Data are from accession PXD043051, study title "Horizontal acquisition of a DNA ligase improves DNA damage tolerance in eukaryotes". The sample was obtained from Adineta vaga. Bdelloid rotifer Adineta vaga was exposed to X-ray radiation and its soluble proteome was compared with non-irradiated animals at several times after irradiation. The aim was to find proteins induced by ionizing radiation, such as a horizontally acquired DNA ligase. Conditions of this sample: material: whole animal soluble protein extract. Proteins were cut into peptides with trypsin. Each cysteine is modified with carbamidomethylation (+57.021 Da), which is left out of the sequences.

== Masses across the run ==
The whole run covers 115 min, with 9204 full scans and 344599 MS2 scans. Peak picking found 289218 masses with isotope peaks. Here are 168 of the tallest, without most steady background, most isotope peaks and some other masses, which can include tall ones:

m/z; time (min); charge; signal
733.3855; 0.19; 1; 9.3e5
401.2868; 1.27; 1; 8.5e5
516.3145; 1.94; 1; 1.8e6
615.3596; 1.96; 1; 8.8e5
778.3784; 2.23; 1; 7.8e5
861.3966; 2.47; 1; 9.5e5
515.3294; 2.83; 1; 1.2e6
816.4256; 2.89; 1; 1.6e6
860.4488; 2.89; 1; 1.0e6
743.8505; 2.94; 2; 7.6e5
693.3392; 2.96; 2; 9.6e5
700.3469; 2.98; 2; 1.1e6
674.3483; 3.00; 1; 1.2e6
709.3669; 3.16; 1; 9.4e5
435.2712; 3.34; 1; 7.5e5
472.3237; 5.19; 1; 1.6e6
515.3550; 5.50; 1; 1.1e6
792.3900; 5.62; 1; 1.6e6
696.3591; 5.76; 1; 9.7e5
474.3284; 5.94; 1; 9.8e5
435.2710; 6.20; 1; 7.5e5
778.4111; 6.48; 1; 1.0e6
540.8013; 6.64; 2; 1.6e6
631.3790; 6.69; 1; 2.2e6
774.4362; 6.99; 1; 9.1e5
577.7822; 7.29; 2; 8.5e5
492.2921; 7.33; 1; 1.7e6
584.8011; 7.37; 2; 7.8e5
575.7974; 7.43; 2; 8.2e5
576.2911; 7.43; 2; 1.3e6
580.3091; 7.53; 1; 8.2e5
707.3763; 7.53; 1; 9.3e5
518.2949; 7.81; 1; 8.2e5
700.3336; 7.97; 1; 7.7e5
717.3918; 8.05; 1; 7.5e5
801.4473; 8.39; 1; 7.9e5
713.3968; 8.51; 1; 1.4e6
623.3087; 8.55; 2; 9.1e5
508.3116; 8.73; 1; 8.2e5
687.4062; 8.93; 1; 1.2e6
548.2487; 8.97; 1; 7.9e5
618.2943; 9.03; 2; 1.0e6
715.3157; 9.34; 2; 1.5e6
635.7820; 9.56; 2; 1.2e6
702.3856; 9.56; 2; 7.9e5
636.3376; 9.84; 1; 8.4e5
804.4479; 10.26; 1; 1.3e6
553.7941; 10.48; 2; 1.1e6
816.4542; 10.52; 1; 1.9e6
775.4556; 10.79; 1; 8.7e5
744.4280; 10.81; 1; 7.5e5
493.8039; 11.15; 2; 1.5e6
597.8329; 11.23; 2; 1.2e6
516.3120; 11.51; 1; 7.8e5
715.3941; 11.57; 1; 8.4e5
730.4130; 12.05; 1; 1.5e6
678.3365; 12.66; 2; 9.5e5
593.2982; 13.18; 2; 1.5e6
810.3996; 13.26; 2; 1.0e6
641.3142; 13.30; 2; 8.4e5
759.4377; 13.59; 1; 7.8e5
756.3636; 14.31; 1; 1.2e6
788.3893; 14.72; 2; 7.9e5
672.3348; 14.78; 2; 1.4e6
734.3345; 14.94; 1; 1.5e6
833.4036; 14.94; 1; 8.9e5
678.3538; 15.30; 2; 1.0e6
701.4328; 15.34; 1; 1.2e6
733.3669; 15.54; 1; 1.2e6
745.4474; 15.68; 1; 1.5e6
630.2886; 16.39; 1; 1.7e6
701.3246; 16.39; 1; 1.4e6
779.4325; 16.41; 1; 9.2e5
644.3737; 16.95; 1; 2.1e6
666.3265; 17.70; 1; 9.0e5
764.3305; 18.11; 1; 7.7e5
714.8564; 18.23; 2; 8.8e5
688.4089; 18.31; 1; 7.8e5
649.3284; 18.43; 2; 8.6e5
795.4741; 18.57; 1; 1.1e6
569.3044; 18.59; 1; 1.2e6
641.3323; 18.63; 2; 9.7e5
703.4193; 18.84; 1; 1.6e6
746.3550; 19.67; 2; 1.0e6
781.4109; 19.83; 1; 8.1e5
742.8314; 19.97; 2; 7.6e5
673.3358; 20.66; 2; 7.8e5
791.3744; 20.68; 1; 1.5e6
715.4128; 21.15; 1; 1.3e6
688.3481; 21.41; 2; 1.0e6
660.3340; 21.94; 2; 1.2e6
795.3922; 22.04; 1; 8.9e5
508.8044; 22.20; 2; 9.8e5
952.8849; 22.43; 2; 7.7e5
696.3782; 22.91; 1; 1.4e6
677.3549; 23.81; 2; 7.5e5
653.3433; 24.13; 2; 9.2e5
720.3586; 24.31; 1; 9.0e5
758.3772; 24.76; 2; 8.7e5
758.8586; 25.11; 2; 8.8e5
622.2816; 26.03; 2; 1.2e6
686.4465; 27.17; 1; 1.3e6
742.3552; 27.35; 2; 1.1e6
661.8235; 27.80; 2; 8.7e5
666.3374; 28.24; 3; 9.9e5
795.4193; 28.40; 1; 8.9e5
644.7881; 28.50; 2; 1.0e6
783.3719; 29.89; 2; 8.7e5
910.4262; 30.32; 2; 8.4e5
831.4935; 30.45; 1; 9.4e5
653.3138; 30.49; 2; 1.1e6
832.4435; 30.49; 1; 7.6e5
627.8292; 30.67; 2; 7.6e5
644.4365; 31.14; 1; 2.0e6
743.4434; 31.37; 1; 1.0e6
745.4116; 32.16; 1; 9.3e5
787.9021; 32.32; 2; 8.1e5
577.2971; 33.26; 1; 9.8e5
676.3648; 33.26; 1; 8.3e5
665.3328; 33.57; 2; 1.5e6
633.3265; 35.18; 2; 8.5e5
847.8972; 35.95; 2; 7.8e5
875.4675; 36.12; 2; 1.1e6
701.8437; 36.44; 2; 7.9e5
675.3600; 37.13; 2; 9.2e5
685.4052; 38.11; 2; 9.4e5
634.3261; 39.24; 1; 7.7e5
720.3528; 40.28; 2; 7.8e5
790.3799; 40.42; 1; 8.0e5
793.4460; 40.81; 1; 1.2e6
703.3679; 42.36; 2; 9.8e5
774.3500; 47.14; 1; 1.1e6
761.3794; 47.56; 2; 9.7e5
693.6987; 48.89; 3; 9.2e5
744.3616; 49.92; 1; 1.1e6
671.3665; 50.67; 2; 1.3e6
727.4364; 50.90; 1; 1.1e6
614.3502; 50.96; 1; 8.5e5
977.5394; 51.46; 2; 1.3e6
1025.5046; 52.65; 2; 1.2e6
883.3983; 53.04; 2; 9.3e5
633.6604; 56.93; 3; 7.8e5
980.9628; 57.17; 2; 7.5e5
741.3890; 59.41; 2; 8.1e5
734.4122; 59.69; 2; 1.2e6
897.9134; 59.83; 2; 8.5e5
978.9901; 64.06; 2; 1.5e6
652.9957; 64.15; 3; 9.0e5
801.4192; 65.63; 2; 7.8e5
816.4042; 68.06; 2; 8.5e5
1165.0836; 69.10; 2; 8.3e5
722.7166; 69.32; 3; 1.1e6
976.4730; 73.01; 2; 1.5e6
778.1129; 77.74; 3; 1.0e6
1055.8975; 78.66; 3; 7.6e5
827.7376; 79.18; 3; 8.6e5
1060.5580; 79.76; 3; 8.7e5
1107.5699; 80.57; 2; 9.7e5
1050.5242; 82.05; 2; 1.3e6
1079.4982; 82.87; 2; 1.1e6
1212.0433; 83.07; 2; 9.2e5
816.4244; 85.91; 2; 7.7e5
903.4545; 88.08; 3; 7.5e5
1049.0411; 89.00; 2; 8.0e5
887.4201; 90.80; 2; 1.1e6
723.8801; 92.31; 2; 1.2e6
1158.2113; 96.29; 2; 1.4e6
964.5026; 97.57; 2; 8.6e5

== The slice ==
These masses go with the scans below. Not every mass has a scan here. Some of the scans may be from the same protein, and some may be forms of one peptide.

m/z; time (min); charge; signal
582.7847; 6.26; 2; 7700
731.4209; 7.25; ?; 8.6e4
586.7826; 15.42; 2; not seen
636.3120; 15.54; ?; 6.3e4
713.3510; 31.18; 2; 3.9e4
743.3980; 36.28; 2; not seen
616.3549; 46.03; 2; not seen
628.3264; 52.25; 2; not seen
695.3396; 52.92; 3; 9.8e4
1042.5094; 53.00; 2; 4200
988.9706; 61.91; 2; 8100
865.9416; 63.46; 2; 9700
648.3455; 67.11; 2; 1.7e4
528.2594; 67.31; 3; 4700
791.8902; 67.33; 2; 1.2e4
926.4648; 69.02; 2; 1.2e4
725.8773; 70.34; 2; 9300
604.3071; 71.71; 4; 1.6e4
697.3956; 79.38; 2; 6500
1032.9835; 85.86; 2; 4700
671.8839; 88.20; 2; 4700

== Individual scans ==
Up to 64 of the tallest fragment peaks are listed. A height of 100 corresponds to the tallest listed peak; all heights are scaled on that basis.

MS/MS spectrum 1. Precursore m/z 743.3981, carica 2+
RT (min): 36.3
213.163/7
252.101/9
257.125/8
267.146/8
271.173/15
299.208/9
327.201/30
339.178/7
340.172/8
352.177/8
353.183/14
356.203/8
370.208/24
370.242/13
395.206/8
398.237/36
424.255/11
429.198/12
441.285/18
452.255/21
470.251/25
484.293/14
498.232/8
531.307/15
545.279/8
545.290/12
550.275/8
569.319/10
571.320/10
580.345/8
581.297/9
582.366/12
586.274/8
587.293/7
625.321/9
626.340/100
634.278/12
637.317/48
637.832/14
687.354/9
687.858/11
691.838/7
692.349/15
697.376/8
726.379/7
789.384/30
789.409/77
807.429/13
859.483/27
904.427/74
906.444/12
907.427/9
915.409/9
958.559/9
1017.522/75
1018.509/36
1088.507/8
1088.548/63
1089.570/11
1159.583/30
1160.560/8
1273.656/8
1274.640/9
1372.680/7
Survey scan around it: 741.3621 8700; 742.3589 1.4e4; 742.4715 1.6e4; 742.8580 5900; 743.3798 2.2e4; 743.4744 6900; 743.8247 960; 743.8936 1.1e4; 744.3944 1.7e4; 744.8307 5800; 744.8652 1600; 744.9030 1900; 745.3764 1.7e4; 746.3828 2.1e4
Suggested sequence: LVNAALDYGVTHGR - 99%
Protein: P/Homo B domain-containing protein (EDS130_LOCUS14908, A0A814GVY0, Adineta ricciae)
Explained peaks: 213.16 (b2) | 257.13 (internal NAA) | 299.21 (a3) | 327.20 (b3) | 352.18 (y3-17) | 370.21 (internal NAAL) | 395.21 (y7(2+)) | 398.24 (b4) | 452.26 (b5-17) | 470.25 (y4) | 569.32 (y5) | 582.37 (b6) | 626.34 (y6) | 637.32 (y12(2+)) | 697.38 (b7) | 789.41 (y7) | 904.43 (y8) | 1017.52 (y9) | 1088.55 (y10) | 1159.58 (y11) | 1372.68 (y13)

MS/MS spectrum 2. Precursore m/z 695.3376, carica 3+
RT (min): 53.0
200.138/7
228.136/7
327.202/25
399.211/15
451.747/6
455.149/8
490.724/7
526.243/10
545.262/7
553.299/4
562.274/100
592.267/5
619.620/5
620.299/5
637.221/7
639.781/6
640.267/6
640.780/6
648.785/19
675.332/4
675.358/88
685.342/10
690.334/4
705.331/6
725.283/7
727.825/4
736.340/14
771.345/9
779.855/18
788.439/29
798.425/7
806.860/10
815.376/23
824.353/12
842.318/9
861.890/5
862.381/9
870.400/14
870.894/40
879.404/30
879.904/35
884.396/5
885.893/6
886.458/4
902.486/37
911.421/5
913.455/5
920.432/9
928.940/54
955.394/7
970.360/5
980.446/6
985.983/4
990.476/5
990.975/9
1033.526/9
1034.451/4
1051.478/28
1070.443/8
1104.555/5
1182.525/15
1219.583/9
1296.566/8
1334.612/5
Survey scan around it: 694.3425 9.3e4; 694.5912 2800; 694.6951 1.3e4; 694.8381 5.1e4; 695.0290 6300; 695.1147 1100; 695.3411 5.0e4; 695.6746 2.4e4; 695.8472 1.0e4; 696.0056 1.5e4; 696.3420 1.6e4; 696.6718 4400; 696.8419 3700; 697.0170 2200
Suggested sequence: NLVQASHDDAMNLLYSHR - 99%
Protein: tRNA (guanine(26)-N(2))-dimethyltransferase (EDS130_LOCUS4384, A0A813P9N5, Adineta ricciae)
Explained peaks: 200.14 (a2) | 228.14 (b2) | 327.20 (b3) | 399.21 (y3) | 451.75 (y7(2+)) | 455.15 (internal SHDD) | 490.72 (b9(2+)) | 526.24 (b10(2+)) | 562.27 (y4) | 639.78 (b12-18(2+)) | 640.27 (b12-17(2+)) | 648.79 (b12(2+)) | 675.36 (y5) | 705.33 (b13(2+)) | 727.83 (y12-17(2+)) | 736.34 (y12(2+)) | 771.35 (y13-17(2+)) | 779.86 (y13(2+)) | 788.44 (y6) | 806.86 (y14-17(2+)) | 815.38 (y14(2+)) | 870.40 (y15-18(2+)) | 870.89 (y15-17(2+)) | 879.40 (y15(2+)) | 879.90 (y15(2+) isotope) | 902.49 (y7) | 920.43 (y16-17(2+)) | 928.94 (y16(2+)) | 980.45 (b9) | 1033.53 (y8) | 1034.45 (b10-17) | 1051.48 (b10) | 1104.56 (y9) | 1182.53 (b11) | 1219.58 (y10) | 1296.57 (b12) | 1334.61 (y11)

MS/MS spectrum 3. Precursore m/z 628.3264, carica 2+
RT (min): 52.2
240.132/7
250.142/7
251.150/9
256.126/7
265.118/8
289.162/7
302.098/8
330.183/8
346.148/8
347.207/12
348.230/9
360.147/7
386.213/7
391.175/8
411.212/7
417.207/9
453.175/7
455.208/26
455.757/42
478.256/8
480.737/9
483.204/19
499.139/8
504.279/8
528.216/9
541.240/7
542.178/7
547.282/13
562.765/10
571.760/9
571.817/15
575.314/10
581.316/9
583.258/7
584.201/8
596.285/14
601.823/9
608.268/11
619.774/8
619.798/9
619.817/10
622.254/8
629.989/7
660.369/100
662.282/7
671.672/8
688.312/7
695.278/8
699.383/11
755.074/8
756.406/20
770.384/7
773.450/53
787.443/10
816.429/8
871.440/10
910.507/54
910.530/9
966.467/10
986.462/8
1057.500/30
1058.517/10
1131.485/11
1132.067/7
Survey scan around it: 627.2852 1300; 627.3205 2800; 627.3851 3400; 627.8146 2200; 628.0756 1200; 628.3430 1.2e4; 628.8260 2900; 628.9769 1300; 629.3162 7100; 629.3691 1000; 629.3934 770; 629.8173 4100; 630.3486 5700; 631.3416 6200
Suggested sequence: DVMHIIAETAR - 99%
Protein: P/Homo B domain-containing protein (EDS130_LOCUS14908, A0A814GVY0, Adineta ricciae)
Explained peaks: 346.15 (b3) | 347.21 (y3) | 455.21 (a4) | 455.76 (y8(2+)) | 483.20 (b4) | 547.28 (y5) | 596.29 (b5) | 619.82 (precursor-17(2+)) | 660.37 (y6) | 773.45 (y7) | 910.51 (y8)

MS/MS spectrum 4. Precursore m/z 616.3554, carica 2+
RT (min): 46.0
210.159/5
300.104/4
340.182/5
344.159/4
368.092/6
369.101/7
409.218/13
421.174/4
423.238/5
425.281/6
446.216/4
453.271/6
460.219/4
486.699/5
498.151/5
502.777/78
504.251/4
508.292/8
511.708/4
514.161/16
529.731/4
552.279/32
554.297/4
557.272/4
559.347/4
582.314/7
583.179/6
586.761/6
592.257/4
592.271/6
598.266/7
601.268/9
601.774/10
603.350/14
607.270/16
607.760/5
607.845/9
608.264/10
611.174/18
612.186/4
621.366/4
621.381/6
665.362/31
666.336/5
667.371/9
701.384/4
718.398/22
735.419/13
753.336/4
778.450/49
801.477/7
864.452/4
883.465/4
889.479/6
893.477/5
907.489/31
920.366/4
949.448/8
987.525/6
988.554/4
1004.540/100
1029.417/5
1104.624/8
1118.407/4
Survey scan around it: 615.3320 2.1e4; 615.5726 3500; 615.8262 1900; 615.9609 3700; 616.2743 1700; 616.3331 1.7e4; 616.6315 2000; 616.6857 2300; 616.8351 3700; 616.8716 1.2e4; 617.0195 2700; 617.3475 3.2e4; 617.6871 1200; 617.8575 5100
Suggested sequence: KVPELIETFR - 98%
Protein: BTB domain-containing protein (EDS130_LOCUS11067, A0A814BIQ4, Adineta ricciae)
Explained peaks: 210.16 (b2-18) | 423.24 (y3) | 453.27 (internal PELI) | 502.78 (y8(2+)) | 552.28 (y4) | 582.31 (internal PELIE) | 607.85 (precursor-17(2+)) | 665.36 (y5) | 778.45 (y6) | 889.48 (y7-18) | 907.49 (y7) | 987.53 (y8-17) | 1004.54 (y8)

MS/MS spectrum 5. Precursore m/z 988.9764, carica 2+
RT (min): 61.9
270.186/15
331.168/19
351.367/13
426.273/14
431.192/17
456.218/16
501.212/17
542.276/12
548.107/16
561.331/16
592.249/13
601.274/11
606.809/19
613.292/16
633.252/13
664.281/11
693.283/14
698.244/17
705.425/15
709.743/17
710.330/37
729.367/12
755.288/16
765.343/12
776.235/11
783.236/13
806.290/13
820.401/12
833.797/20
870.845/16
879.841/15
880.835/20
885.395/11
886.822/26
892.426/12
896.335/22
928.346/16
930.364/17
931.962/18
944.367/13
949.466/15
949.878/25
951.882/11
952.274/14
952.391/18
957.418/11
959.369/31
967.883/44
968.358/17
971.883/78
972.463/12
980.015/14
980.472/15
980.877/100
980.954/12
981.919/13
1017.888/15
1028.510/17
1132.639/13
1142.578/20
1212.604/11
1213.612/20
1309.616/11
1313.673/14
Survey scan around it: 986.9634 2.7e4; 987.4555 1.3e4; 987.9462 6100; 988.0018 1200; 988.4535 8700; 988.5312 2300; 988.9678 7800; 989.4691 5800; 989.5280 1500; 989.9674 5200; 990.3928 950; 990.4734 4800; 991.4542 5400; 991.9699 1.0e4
Suggested sequence: NLESGYTALHYSVFYGR - 90%
Protein: BTB domain-containing protein (EDS130_LOCUS11067, A0A814BIQ4, Adineta ricciae)
Explained peaks: 542.28 (y4) | 606.81 (y10(2+)) | 664.28 (b6) | 765.34 (b7) | 931.96 (y16(2+)) | 949.47 (b9) | 980.47 (precursor-17(2+)) | 1028.51 (y8) | 1212.60 (y10) | 1313.67 (y11)

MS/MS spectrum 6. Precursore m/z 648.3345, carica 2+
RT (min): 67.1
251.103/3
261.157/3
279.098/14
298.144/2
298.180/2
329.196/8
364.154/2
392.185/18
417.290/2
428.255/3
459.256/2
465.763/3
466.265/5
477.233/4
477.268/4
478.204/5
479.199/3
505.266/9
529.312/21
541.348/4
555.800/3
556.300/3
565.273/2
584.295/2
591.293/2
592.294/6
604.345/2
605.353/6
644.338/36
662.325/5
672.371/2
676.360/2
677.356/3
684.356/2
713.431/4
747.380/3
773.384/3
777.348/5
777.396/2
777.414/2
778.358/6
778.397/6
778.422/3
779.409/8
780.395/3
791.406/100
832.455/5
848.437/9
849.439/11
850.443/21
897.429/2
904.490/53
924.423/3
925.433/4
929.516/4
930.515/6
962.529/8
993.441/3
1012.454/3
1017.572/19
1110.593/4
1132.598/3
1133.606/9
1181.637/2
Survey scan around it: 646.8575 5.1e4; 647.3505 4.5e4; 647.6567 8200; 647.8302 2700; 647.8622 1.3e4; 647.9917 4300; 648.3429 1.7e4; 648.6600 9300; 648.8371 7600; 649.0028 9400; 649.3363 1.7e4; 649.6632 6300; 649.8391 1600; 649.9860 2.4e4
Suggested sequence: YDLIFDTVGPR - 95%
Protein: BTB domain-containing protein (EDS130_LOCUS11067, A0A814BIQ4, Adineta ricciae)
Explained peaks: 251.10 (a2) | 279.10 (b2) | 329.20 (y3) | 392.19 (b3) | 477.23 (internal IFDT) | 505.27 (b4) | 529.31 (y5) | 644.34 (y6) | 791.41 (y7) | 904.49 (y8) | 1017.57 (y9) | 1132.60 (y10)

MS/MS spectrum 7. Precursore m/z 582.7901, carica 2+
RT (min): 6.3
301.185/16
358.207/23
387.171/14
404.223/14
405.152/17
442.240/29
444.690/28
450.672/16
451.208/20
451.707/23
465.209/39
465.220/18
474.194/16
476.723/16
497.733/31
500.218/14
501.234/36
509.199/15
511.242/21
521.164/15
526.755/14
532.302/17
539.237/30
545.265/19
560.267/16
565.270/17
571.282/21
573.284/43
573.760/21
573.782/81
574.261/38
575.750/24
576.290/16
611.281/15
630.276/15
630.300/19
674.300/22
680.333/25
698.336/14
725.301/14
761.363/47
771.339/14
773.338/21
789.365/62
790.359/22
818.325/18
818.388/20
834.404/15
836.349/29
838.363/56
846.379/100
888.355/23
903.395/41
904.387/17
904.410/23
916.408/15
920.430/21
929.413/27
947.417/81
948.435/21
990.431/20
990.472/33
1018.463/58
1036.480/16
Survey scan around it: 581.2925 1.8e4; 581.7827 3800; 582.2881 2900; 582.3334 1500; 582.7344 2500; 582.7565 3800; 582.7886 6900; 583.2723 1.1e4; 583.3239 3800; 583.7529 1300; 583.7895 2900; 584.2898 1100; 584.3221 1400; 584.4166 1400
Suggested sequence: IGRDESMGTAK - 95%
Protein: C2 domain-containing protein (XAT740_LOCUS38223, A0A815RCQ5, Adineta ricciae)
Explained peaks: 301.19 (y3-18) | 358.21 (y4-18) | 442.24 (b4) | 465.21 (b9-18(2+)) | 497.73 (y9(2+)) | 571.28 (b5) | 573.78 (precursor-18(2+)) | 576.29 (y6-18) | 761.36 (a7) | 771.34 (b7-18) | 789.37 (b7) | 838.36 (y8) | 846.38 (b8) | 929.41 (b9-18) | 947.42 (b9) | 990.47 (a10) | 1018.46 (b10)

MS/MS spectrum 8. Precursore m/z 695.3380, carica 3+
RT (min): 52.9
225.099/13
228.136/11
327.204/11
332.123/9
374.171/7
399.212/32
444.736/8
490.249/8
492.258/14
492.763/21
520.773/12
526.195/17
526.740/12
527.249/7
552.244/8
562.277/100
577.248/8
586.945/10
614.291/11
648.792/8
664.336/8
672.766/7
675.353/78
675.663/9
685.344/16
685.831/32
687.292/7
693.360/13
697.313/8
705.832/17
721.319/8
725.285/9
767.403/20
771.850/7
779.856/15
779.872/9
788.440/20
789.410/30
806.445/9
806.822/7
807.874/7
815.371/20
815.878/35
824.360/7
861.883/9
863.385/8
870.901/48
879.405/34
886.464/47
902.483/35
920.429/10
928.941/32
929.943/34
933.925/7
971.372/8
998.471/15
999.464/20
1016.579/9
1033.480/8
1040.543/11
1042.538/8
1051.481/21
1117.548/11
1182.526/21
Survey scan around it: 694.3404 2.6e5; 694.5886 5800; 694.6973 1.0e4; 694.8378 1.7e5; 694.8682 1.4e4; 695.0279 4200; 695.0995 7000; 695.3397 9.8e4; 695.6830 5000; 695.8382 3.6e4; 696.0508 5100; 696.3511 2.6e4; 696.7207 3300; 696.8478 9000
Same precursor as scan 2 and at about the same time. The peaks in common include scan 2's y4, y5, y6, y7, y13(2+), y14(2+), y15(2+) and y16(2+).
Suggested sequence: NLVQASHDDAMNLLYSHR - 99%
Protein: tRNA (guanine(26)-N(2))-dimethyltransferase (EDS130_LOCUS4384, A0A813P9N5, Adineta ricciae)
Explained peaks: 225.10 (internal SH) | 228.14 (b2) | 327.20 (b3) | 399.21 (y3) | 562.28 (y4) | 648.79 (b12(2+)) | 675.35 (y5) | 779.86 (y13(2+)) | 788.44 (y6) | 815.37 (y14(2+)) | 815.88 (y14(2+) isotope) | 870.90 (y15-17(2+)) | 879.41 (y15(2+)) | 902.48 (y7) | 920.43 (y16-17(2+)) | 928.94 (y16(2+)) | 1033.48 (b10-18) | 1051.48 (b10) | 1182.53 (b11)

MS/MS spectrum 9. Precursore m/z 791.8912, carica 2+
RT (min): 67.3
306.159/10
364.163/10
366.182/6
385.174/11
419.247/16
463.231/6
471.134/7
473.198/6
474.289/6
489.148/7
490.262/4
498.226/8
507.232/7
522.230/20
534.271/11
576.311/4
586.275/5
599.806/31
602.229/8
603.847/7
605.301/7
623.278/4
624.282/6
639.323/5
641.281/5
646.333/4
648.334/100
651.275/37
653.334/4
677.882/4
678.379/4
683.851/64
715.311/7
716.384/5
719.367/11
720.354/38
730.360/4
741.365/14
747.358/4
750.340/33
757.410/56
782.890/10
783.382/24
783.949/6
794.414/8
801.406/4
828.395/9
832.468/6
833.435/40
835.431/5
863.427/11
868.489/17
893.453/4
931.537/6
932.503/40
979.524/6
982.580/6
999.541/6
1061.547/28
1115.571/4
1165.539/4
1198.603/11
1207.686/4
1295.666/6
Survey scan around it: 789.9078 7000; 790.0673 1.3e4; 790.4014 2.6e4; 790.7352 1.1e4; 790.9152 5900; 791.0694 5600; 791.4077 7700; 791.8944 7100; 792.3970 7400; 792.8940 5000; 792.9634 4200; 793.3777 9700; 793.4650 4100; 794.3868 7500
Suggested sequence: TDAPHEVIWDIMR - 99%
Protein: tRNA (guanine(26)-N(2))-dimethyltransferase (EDS130_LOCUS4384, A0A813P9N5, Adineta ricciae)
Explained peaks: 306.16 (y2) | 364.16 (internal PHE) | 385.17 (b4) | 419.25 (y3) | 463.23 (internal PHEV) | 522.23 (b5) | 534.27 (y4) | 576.31 (internal PHEVI) | 599.81 (y9(2+)) | 623.28 (a6) | 648.33 (y10(2+)) | 651.28 (b6) | 683.85 (y11(2+)) | 720.35 (y5) | 741.37 (y12(2+)) | 750.34 (b7) | 782.89 (precursor-18(2+)) | 783.38 (precursor-17(2+)) | 833.44 (y6) | 835.43 (a8) | 863.43 (b8) | 932.50 (y7) | 1061.55 (y8) | 1198.60 (y9) | 1295.67 (y10)

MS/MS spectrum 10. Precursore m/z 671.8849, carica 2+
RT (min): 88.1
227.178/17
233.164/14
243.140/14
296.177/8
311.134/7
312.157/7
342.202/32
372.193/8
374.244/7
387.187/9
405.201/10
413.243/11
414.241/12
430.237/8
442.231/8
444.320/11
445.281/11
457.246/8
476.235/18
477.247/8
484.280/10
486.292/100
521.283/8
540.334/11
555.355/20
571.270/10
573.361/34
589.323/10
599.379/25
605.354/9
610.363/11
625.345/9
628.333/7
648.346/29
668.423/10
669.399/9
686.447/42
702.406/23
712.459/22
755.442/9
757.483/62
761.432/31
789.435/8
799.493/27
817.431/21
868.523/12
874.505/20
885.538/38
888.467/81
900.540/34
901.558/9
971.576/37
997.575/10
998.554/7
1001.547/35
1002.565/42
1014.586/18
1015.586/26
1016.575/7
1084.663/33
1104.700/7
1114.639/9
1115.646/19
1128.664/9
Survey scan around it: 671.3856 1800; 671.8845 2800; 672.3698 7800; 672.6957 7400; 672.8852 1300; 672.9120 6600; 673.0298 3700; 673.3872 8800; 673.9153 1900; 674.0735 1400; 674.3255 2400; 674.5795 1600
Suggested sequence: DILIADLIAEEK - 90%
Protein: P/Homo B domain-containing protein (EDS130_LOCUS14908, A0A814GVY0, Adineta ricciae)
Explained peaks: 342.20 (b3) | 387.19 (y3-18) | 405.20 (y3) | 413.24 (internal LIAD) | 476.24 (y4) | 589.32 (y5) | 605.35 (y11-18(2+)) | 702.41 (y6) | 817.43 (y7) | 888.47 (y8) | 1001.55 (y9) | 1114.64 (y10)
Probably co-isolated: VDIEQAIELIAK/2 at m/z 671.38, with 444.32 (y4) | 573.36 (y5) | 686.45 (y6) | 757.48 (y7) | 885.54 (y8) | 1014.59 (y9)

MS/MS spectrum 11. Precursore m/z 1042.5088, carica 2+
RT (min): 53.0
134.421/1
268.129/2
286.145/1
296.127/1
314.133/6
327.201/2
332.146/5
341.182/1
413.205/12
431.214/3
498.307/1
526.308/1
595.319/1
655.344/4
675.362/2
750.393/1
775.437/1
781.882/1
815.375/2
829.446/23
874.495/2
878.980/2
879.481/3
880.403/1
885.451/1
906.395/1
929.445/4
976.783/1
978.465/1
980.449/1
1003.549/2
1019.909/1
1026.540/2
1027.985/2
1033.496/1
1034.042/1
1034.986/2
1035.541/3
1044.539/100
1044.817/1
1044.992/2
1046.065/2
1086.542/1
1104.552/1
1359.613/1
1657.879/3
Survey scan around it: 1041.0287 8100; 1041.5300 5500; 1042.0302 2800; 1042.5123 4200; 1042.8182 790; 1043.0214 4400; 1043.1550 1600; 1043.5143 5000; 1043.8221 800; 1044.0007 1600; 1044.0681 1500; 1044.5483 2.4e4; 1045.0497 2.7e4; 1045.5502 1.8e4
Same neutral mass as scan 8, in a different charge state and at about the same time. Recurring here: that scan's b3, y5 and y14(2+).
Suggested sequence: NLVQASHDDAMNLLYSHR - 80%
Protein: tRNA (guanine(26)-N(2))-dimethyltransferase (EDS130_LOCUS4384, A0A813P9N5, Adineta ricciae), if the peptide is right
Explained peaks: 327.20 (b3) | 498.31 (a5) | 526.31 (b5) | 595.32 (b6-18) | 675.36 (y5) | 750.39 (b7) | 815.38 (y14(2+)) | 885.45 (y7-17) | 980.45 (b9) | 1033.50 (precursor-18(2+)) | 1086.54 (y9-18) | 1104.55 (y9)

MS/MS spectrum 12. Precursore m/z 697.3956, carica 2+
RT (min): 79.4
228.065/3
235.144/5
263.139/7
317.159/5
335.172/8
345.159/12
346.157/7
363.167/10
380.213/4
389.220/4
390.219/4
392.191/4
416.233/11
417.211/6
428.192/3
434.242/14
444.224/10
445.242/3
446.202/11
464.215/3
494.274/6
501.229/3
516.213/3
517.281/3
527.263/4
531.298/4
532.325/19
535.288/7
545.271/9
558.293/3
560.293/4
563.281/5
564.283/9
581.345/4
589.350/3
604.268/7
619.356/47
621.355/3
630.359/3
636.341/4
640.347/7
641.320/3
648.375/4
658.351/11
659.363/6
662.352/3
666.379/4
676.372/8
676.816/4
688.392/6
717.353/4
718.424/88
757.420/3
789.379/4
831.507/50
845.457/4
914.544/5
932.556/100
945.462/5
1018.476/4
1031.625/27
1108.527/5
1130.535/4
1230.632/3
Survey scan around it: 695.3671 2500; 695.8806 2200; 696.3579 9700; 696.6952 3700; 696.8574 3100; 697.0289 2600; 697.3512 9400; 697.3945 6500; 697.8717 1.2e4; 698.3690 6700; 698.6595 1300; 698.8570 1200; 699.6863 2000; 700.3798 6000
Suggested sequence: GGTFVTIVSPIFR - 99%
Protein: BTB domain-containing protein (EDS130_LOCUS11067, A0A814BIQ4, Adineta ricciae)
Explained peaks: 335.17 (a4) | 345.16 (b4-18) | 363.17 (b4) | 444.22 (b5-18) | 445.24 (internal SPIF) | 532.33 (y4) | 535.29 (a6) | 545.27 (b6-18) | 563.28 (b6) | 619.36 (y5) | 648.38 (a7) | 658.35 (b7-18) | 676.37 (b7) | 688.39 (precursor-18(2+)) | 718.42 (y6) | 757.42 (b8-18) | 831.51 (y7) | 914.54 (y8-18) | 932.56 (y8) | 1031.63 (y9)

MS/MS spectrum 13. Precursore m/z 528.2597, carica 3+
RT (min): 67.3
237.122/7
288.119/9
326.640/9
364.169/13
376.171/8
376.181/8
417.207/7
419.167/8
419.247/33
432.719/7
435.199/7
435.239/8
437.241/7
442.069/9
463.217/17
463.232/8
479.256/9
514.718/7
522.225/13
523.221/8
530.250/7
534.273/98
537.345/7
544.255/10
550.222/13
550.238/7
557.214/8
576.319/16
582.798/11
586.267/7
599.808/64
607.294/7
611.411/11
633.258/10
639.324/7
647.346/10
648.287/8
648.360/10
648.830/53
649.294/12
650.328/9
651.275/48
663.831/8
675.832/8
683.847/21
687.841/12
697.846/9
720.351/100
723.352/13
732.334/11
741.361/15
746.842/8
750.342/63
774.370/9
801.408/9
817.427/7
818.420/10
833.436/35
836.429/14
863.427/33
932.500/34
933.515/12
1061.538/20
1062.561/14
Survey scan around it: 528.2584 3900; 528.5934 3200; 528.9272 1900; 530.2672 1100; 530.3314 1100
Same neutral mass as scan 9, at another charge and at about the same time. The peaks in common include scan 9's y4, y5, y6, y7, y8, y9(2+), y11(2+) and y12(2+).
Suggested sequence: TDAPHEVIWDIMR - 99%
Protein: tRNA (guanine(26)-N(2))-dimethyltransferase (EDS130_LOCUS4384, A0A813P9N5, Adineta ricciae)
Explained peaks: 288.12 (b3) | 419.25 (y3) | 435.20 (internal APHE) | 463.23 (internal PHEV) | 522.23 (b5) | 534.27 (y4) | 576.32 (internal PHEVI) | 599.81 (y9(2+)) | 633.26 (b6-18) | 639.32 (b11(2+)) | 651.28 (b6) | 683.85 (y11(2+)) | 720.35 (y5) | 732.33 (b7-18) | 741.36 (y12(2+)) | 750.34 (b7) | 833.44 (y6) | 863.43 (b8) | 932.50 (y7) | 1061.54 (y8)

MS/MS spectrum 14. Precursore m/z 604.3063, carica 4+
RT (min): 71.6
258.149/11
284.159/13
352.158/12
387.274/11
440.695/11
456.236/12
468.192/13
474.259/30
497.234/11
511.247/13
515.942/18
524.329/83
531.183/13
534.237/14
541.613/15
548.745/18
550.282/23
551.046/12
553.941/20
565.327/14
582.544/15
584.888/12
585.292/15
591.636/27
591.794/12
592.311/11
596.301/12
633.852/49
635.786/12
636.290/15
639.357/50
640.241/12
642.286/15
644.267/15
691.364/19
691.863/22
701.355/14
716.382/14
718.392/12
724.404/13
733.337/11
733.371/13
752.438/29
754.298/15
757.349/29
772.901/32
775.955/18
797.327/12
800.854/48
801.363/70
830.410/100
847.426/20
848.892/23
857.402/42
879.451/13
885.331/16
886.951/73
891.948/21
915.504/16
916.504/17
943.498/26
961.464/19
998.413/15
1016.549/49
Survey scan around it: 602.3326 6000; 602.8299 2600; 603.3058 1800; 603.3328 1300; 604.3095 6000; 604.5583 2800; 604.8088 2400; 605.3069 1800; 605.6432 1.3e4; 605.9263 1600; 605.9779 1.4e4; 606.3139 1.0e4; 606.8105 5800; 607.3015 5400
Suggested sequence: none found

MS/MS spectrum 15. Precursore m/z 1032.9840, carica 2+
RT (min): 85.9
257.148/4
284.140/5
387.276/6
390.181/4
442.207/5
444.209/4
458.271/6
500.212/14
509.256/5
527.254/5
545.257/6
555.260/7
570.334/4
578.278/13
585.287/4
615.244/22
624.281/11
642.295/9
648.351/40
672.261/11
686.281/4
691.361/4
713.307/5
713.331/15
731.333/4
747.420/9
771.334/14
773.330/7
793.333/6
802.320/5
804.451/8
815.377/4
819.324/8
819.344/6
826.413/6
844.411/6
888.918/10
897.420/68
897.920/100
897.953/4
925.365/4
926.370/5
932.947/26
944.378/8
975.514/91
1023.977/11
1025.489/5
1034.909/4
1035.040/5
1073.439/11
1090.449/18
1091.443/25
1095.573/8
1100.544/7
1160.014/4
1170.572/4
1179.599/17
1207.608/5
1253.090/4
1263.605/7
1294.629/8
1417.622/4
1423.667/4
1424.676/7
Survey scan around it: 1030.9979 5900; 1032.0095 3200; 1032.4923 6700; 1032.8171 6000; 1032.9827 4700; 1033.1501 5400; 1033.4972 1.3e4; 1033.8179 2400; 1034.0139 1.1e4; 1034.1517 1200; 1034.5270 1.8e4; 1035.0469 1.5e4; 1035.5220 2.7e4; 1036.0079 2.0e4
Suggested sequence: unassigned

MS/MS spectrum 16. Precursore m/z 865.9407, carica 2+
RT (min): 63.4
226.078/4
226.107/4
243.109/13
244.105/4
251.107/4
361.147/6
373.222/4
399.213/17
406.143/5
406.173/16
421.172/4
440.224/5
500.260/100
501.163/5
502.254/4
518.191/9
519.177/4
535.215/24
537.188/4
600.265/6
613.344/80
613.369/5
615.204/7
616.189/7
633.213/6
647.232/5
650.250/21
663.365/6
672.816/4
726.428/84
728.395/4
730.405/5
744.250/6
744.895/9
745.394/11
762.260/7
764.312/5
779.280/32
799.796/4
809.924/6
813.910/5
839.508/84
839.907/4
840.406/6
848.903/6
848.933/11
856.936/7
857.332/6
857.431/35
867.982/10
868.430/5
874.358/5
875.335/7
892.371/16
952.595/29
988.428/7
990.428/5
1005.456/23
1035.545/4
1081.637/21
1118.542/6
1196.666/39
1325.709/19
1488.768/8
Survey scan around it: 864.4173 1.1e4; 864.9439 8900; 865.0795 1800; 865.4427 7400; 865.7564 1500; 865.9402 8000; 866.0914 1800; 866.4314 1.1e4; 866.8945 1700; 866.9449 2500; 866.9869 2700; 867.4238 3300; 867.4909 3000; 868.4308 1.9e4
Suggested sequence: NQYEDEILLITSHR - 99%
Protein: diphosphoinositol-polyphosphate diphosphatase (EDS130_LOCUS39046, A0A815P3B5, Adineta ricciae)
Explained peaks: 243.11 (b2) | 399.21 (y3) | 406.17 (b3) | 421.17 (internal QYE) | 500.26 (y4) | 518.19 (b4-17) | 535.22 (b4) | 537.19 (internal YEDE) | 613.34 (y5) | 633.21 (b5-17) | 650.25 (b5) | 663.37 (y11(2+)) | 726.43 (y6) | 744.90 (y12(2+)) | 745.39 (y12(2+) isotope) | 762.26 (b6-17) | 779.28 (b6) | 839.51 (y7) | 856.94 (precursor-18(2+)) | 857.43 (precursor-17(2+)) | 874.36 (b7-18) | 875.34 (b7-17) | 892.37 (b7) | 952.60 (y8) | 988.43 (b8-17) | 1005.46 (b8) | 1081.64 (y9) | 1118.54 (b9) | 1196.67 (y10) | 1325.71 (y11) | 1488.77 (y12)

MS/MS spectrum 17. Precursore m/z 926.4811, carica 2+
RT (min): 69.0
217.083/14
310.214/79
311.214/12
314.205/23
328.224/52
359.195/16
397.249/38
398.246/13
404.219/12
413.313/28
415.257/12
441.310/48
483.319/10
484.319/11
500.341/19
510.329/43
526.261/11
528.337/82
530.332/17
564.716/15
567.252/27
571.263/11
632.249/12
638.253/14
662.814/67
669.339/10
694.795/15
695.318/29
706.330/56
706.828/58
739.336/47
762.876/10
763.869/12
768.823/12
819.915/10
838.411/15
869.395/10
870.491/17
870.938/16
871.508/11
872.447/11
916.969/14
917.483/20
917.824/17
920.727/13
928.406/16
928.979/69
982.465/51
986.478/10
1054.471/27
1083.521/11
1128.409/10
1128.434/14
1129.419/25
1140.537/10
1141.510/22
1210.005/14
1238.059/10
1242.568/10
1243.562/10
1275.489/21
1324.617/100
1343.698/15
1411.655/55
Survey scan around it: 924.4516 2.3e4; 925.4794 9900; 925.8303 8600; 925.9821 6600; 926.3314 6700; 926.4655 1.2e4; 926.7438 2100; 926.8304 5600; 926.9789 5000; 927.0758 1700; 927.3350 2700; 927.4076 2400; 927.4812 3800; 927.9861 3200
Suggested sequence: ITLISPSGTPSEMISYR - 90%
Protein: P/Homo B domain-containing protein (EDS130_LOCUS14908, A0A814GVY0, Adineta ricciae)
Explained peaks: 217.08 (internal SE) | 310.21 (b3-18) | 314.21 (internal LIS) | 328.22 (b3) | 413.31 (a4) | 415.26 (internal TLIS) | 441.31 (b4) | 500.34 (a5) | 510.33 (b5-18) | 528.34 (b5) | 662.81 (y12(2+)) | 669.34 (y5) | 706.33 (y13(2+)) | 706.83 (y13(2+) isotope) | 762.88 (y14(2+)) | 870.49 (b9) | 917.48 (precursor-18(2+)) | 982.47 (y8) | 1083.52 (y9) | 1140.54 (y10) | 1324.62 (y12) | 1411.66 (y13)

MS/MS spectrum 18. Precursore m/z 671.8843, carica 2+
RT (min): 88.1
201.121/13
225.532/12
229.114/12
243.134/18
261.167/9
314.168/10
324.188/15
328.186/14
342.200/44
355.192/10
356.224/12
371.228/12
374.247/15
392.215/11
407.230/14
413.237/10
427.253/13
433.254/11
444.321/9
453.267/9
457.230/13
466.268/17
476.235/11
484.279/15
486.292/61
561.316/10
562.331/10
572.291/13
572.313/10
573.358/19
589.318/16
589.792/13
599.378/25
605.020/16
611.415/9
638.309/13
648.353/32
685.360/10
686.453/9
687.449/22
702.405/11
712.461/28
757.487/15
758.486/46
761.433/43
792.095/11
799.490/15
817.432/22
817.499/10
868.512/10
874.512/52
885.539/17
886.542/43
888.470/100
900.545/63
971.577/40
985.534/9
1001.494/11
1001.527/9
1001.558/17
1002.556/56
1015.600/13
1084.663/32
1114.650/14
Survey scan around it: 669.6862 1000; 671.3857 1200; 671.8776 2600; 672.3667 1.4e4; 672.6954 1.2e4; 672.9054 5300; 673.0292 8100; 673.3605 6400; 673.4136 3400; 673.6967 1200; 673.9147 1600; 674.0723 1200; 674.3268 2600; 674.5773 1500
The same precursor as scan 10 and at about the same time. Recurring here: that scan's b3, y4, y5, y6, y7, y8, y9 and y10.
Suggested sequence: DILIADLIAEEK - 90%
Protein: P/Homo B domain-containing protein (EDS130_LOCUS14908, A0A814GVY0, Adineta ricciae)
Explained peaks: 201.12 (a2) | 229.11 (b2) | 324.19 (b3-18) | 342.20 (b3) | 413.24 (internal LIAD) | 427.25 (internal LIAE) | 476.24 (y4) | 572.29 (y5-17) | 589.32 (y5) | 702.41 (y6) | 817.43 (y7) | 888.47 (y8) | 1001.56 (y9) | 1114.65 (y10)
Probably co-isolated: VDIEQAIELIAK/2 at m/z 671.38, with 328.19 (b3) | 444.32 (y4) | 457.23 (b4) | 573.36 (y5) | 757.49 (y7) | 885.54 (y8)

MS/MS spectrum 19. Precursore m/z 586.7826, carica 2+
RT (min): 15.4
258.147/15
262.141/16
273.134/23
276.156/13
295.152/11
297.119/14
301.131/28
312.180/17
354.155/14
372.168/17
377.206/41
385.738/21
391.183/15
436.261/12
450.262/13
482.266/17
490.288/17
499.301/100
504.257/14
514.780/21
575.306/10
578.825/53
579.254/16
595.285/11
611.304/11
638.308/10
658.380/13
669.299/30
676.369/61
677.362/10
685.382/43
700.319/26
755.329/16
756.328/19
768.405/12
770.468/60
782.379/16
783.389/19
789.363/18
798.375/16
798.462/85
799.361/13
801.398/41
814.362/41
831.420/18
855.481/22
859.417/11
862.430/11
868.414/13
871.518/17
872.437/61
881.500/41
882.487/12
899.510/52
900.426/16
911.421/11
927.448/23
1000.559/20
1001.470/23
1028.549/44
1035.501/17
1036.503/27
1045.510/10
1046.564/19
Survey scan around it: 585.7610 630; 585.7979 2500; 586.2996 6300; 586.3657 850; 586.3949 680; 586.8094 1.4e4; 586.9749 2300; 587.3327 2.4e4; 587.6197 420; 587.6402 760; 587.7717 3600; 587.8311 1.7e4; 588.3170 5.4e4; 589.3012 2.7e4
Suggested sequence: HYAPEALEDK - 99%
Protein: Protein kinase domain-containing protein (BJG266_LOCUS33299, A0A813Y824, Adineta steineri)
Explained peaks: 262.14 (y2) | 273.13 (a2) | 301.13 (b2) | 354.16 (b3-18) | 372.17 (b3) | 391.18 (y3) | 504.26 (y4) | 575.31 (y5) | 669.30 (b6) | 782.38 (b7) | 783.39 (y7-18) | 801.40 (y7) | 872.44 (y8) | 911.42 (b8) | 1035.50 (y9)

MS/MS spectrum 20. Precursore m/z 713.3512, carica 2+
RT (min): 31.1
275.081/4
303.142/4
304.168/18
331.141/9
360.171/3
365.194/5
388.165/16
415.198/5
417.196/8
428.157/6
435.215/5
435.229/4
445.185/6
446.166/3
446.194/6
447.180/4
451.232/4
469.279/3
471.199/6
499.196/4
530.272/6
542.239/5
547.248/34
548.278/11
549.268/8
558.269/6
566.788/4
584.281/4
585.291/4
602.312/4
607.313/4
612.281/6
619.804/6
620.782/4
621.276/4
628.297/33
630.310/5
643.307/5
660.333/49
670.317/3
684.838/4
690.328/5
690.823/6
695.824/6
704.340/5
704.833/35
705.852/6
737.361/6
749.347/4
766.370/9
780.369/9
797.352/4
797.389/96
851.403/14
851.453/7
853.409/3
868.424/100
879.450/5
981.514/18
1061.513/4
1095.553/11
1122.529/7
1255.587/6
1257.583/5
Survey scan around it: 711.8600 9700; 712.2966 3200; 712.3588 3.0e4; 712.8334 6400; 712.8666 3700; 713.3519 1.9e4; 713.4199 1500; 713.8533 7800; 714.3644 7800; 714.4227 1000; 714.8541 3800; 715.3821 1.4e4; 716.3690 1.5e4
Suggested sequence: GLCNLAHLNEER - 99%
Protein: C2 domain-containing protein (XAT740_LOCUS38223, A0A815RCQ5, Adineta ricciae)
Explained peaks: 275.08 (internal CN) | 303.14 (a3) | 331.14 (b3) | 365.19 (internal HLN) | 388.17 (internal LCN) | 415.20 (y3-18) | 428.16 (b4-17) | 445.19 (b4) | 530.27 (a5) | 547.25 (y4) | 548.28 (y9(2+)) | 558.27 (b5) | 612.28 (b6-17) | 628.30 (y10(2+)) | 643.31 (y5-17) | 660.33 (y5) | 684.84 (y11(2+)) | 704.34 (precursor-18(2+)) | 704.83 (precursor-17(2+)) | 749.35 (b7-17) | 766.37 (b7) | 780.37 (y6-17) | 797.39 (y6) | 851.40 (y7-17) | 851.45 (a8) | 868.42 (y7) | 879.45 (b8) | 981.51 (y8) | 1095.55 (y9) | 1122.53 (b10) | 1255.59 (y10)

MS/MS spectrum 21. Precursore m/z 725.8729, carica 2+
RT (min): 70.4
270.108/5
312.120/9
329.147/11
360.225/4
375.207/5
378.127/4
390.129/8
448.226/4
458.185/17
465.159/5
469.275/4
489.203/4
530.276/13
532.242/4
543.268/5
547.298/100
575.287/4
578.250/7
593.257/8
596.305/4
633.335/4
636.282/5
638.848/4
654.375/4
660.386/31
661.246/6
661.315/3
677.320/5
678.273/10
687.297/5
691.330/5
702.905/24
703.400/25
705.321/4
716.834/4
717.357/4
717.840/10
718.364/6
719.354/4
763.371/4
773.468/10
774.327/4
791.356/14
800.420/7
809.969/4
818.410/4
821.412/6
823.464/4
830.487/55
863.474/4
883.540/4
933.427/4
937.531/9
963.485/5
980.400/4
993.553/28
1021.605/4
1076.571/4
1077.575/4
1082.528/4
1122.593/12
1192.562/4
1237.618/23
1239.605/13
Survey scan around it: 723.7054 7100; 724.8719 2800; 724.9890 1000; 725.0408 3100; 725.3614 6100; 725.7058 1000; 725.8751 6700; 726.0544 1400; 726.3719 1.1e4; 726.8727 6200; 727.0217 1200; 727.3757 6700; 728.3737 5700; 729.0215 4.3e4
Suggested sequence: NVDQ[Deamidated]YGLIPGFAR - 99%
Protein: BTB domain-containing protein (EDS130_LOCUS11067, A0A814BIQ4, Adineta ricciae)
Explained peaks: 312.12 (b3-17) | 329.15 (b3) | 458.19 (b4) | 465.16 (internal DQ[Deamidated]YG) | 530.28 (y5-17) | 547.30 (y5) | 660.39 (y6) | 661.25 (b6-17) | 678.27 (b6) | 717.36 (precursor-17(2+)) | 773.47 (y7) | 774.33 (b7-17) | 791.36 (b7) | 830.49 (y8) | 993.55 (y9) | 1122.59 (y10) | 1237.62 (y11)

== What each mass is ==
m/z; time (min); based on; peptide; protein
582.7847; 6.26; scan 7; IGRDESMGTAK; C2 domain-containing protein (A0A815RCQ5)
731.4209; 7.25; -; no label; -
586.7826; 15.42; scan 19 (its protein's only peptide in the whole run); HYAPEALEDK; Protein kinase domain-containing protein (A0A813Y824) (rests on one peptide)
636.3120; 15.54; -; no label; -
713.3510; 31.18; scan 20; GLCNLAHLNEER; C2 domain-containing protein (A0A815RCQ5)
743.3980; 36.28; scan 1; LVNAALDYGVTHGR; P/Homo B domain-containing protein (A0A814GVY0)
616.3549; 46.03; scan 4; KVPELIETFR; BTB domain-containing protein (A0A814BIQ4)
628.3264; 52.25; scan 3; DVMHIIAETAR; P/Homo B domain-containing protein (A0A814GVY0)
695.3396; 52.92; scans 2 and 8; NLVQASHDDAMNLLYSHR; tRNA (guanine(26)-N(2))-dimethyltransferase (A0A813P9N5)
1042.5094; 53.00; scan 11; NLVQASHDDAMNLLYSHR (uncertain); tRNA (guanine(26)-N(2))-dimethyltransferase (A0A813P9N5), if the peptide is right
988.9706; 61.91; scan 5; NLESGYTALHYSVFYGR; BTB domain-containing protein (A0A814BIQ4)
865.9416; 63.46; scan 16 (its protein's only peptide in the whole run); NQYEDEILLITSHR; diphosphoinositol-polyphosphate diphosphatase (A0A815P3B5) (rests on one peptide)
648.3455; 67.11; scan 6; YDLIFDTVGPR; BTB domain-containing protein (A0A814BIQ4)
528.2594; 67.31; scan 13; TDAPHEVIWDIMR; tRNA (guanine(26)-N(2))-dimethyltransferase (A0A813P9N5)
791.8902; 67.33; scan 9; TDAPHEVIWDIMR; tRNA (guanine(26)-N(2))-dimethyltransferase (A0A813P9N5)
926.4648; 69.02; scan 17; ITLISPSGTPSEMISYR; P/Homo B domain-containing protein (A0A814GVY0)
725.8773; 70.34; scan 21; NVDQ[Deamidated]YGLIPGFAR; BTB domain-containing protein (A0A814BIQ4)
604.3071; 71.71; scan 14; no label; -
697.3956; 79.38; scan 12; GGTFVTIVSPIFR; BTB domain-containing protein (A0A814BIQ4)
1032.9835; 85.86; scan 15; no label; -
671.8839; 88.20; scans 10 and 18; DILIADLIAEEK; P/Homo B domain-containing protein (A0A814GVY0)

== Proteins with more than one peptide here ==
- Scans 1, 3, 10, 17 and 18: 4 peptides of P/Homo B domain-containing protein (EDS130_LOCUS14908, A0A814GVY0, Adineta ricciae). These scans cover residues 40-51, 328-341, 459-469 and 569-585 of its 726 residues.
- Scans 2, 8, 9 and 13: 2 peptides of tRNA (guanine(26)-N(2))-dimethyltransferase (EDS130_LOCUS4384, A0A813P9N5, Adineta ricciae). These scans cover residues 173-190 and 457-469 of its 569 residues. Scan 11 may belong here too.
- Scans 4, 5, 6, 12 and 21: 5 peptides of BTB domain-containing protein (EDS130_LOCUS11067, A0A814BIQ4, Adineta ricciae). These scans cover residues 86-102, 170-179, 1512-1522 and 1536-1561 of its 1642 residues.
- Scans 7 and 20: 2 peptides of C2 domain-containing protein (XAT740_LOCUS38223, A0A815RCQ5, Adineta ricciae). These scans cover residues 309-319 and 477-488 of its 945 residues.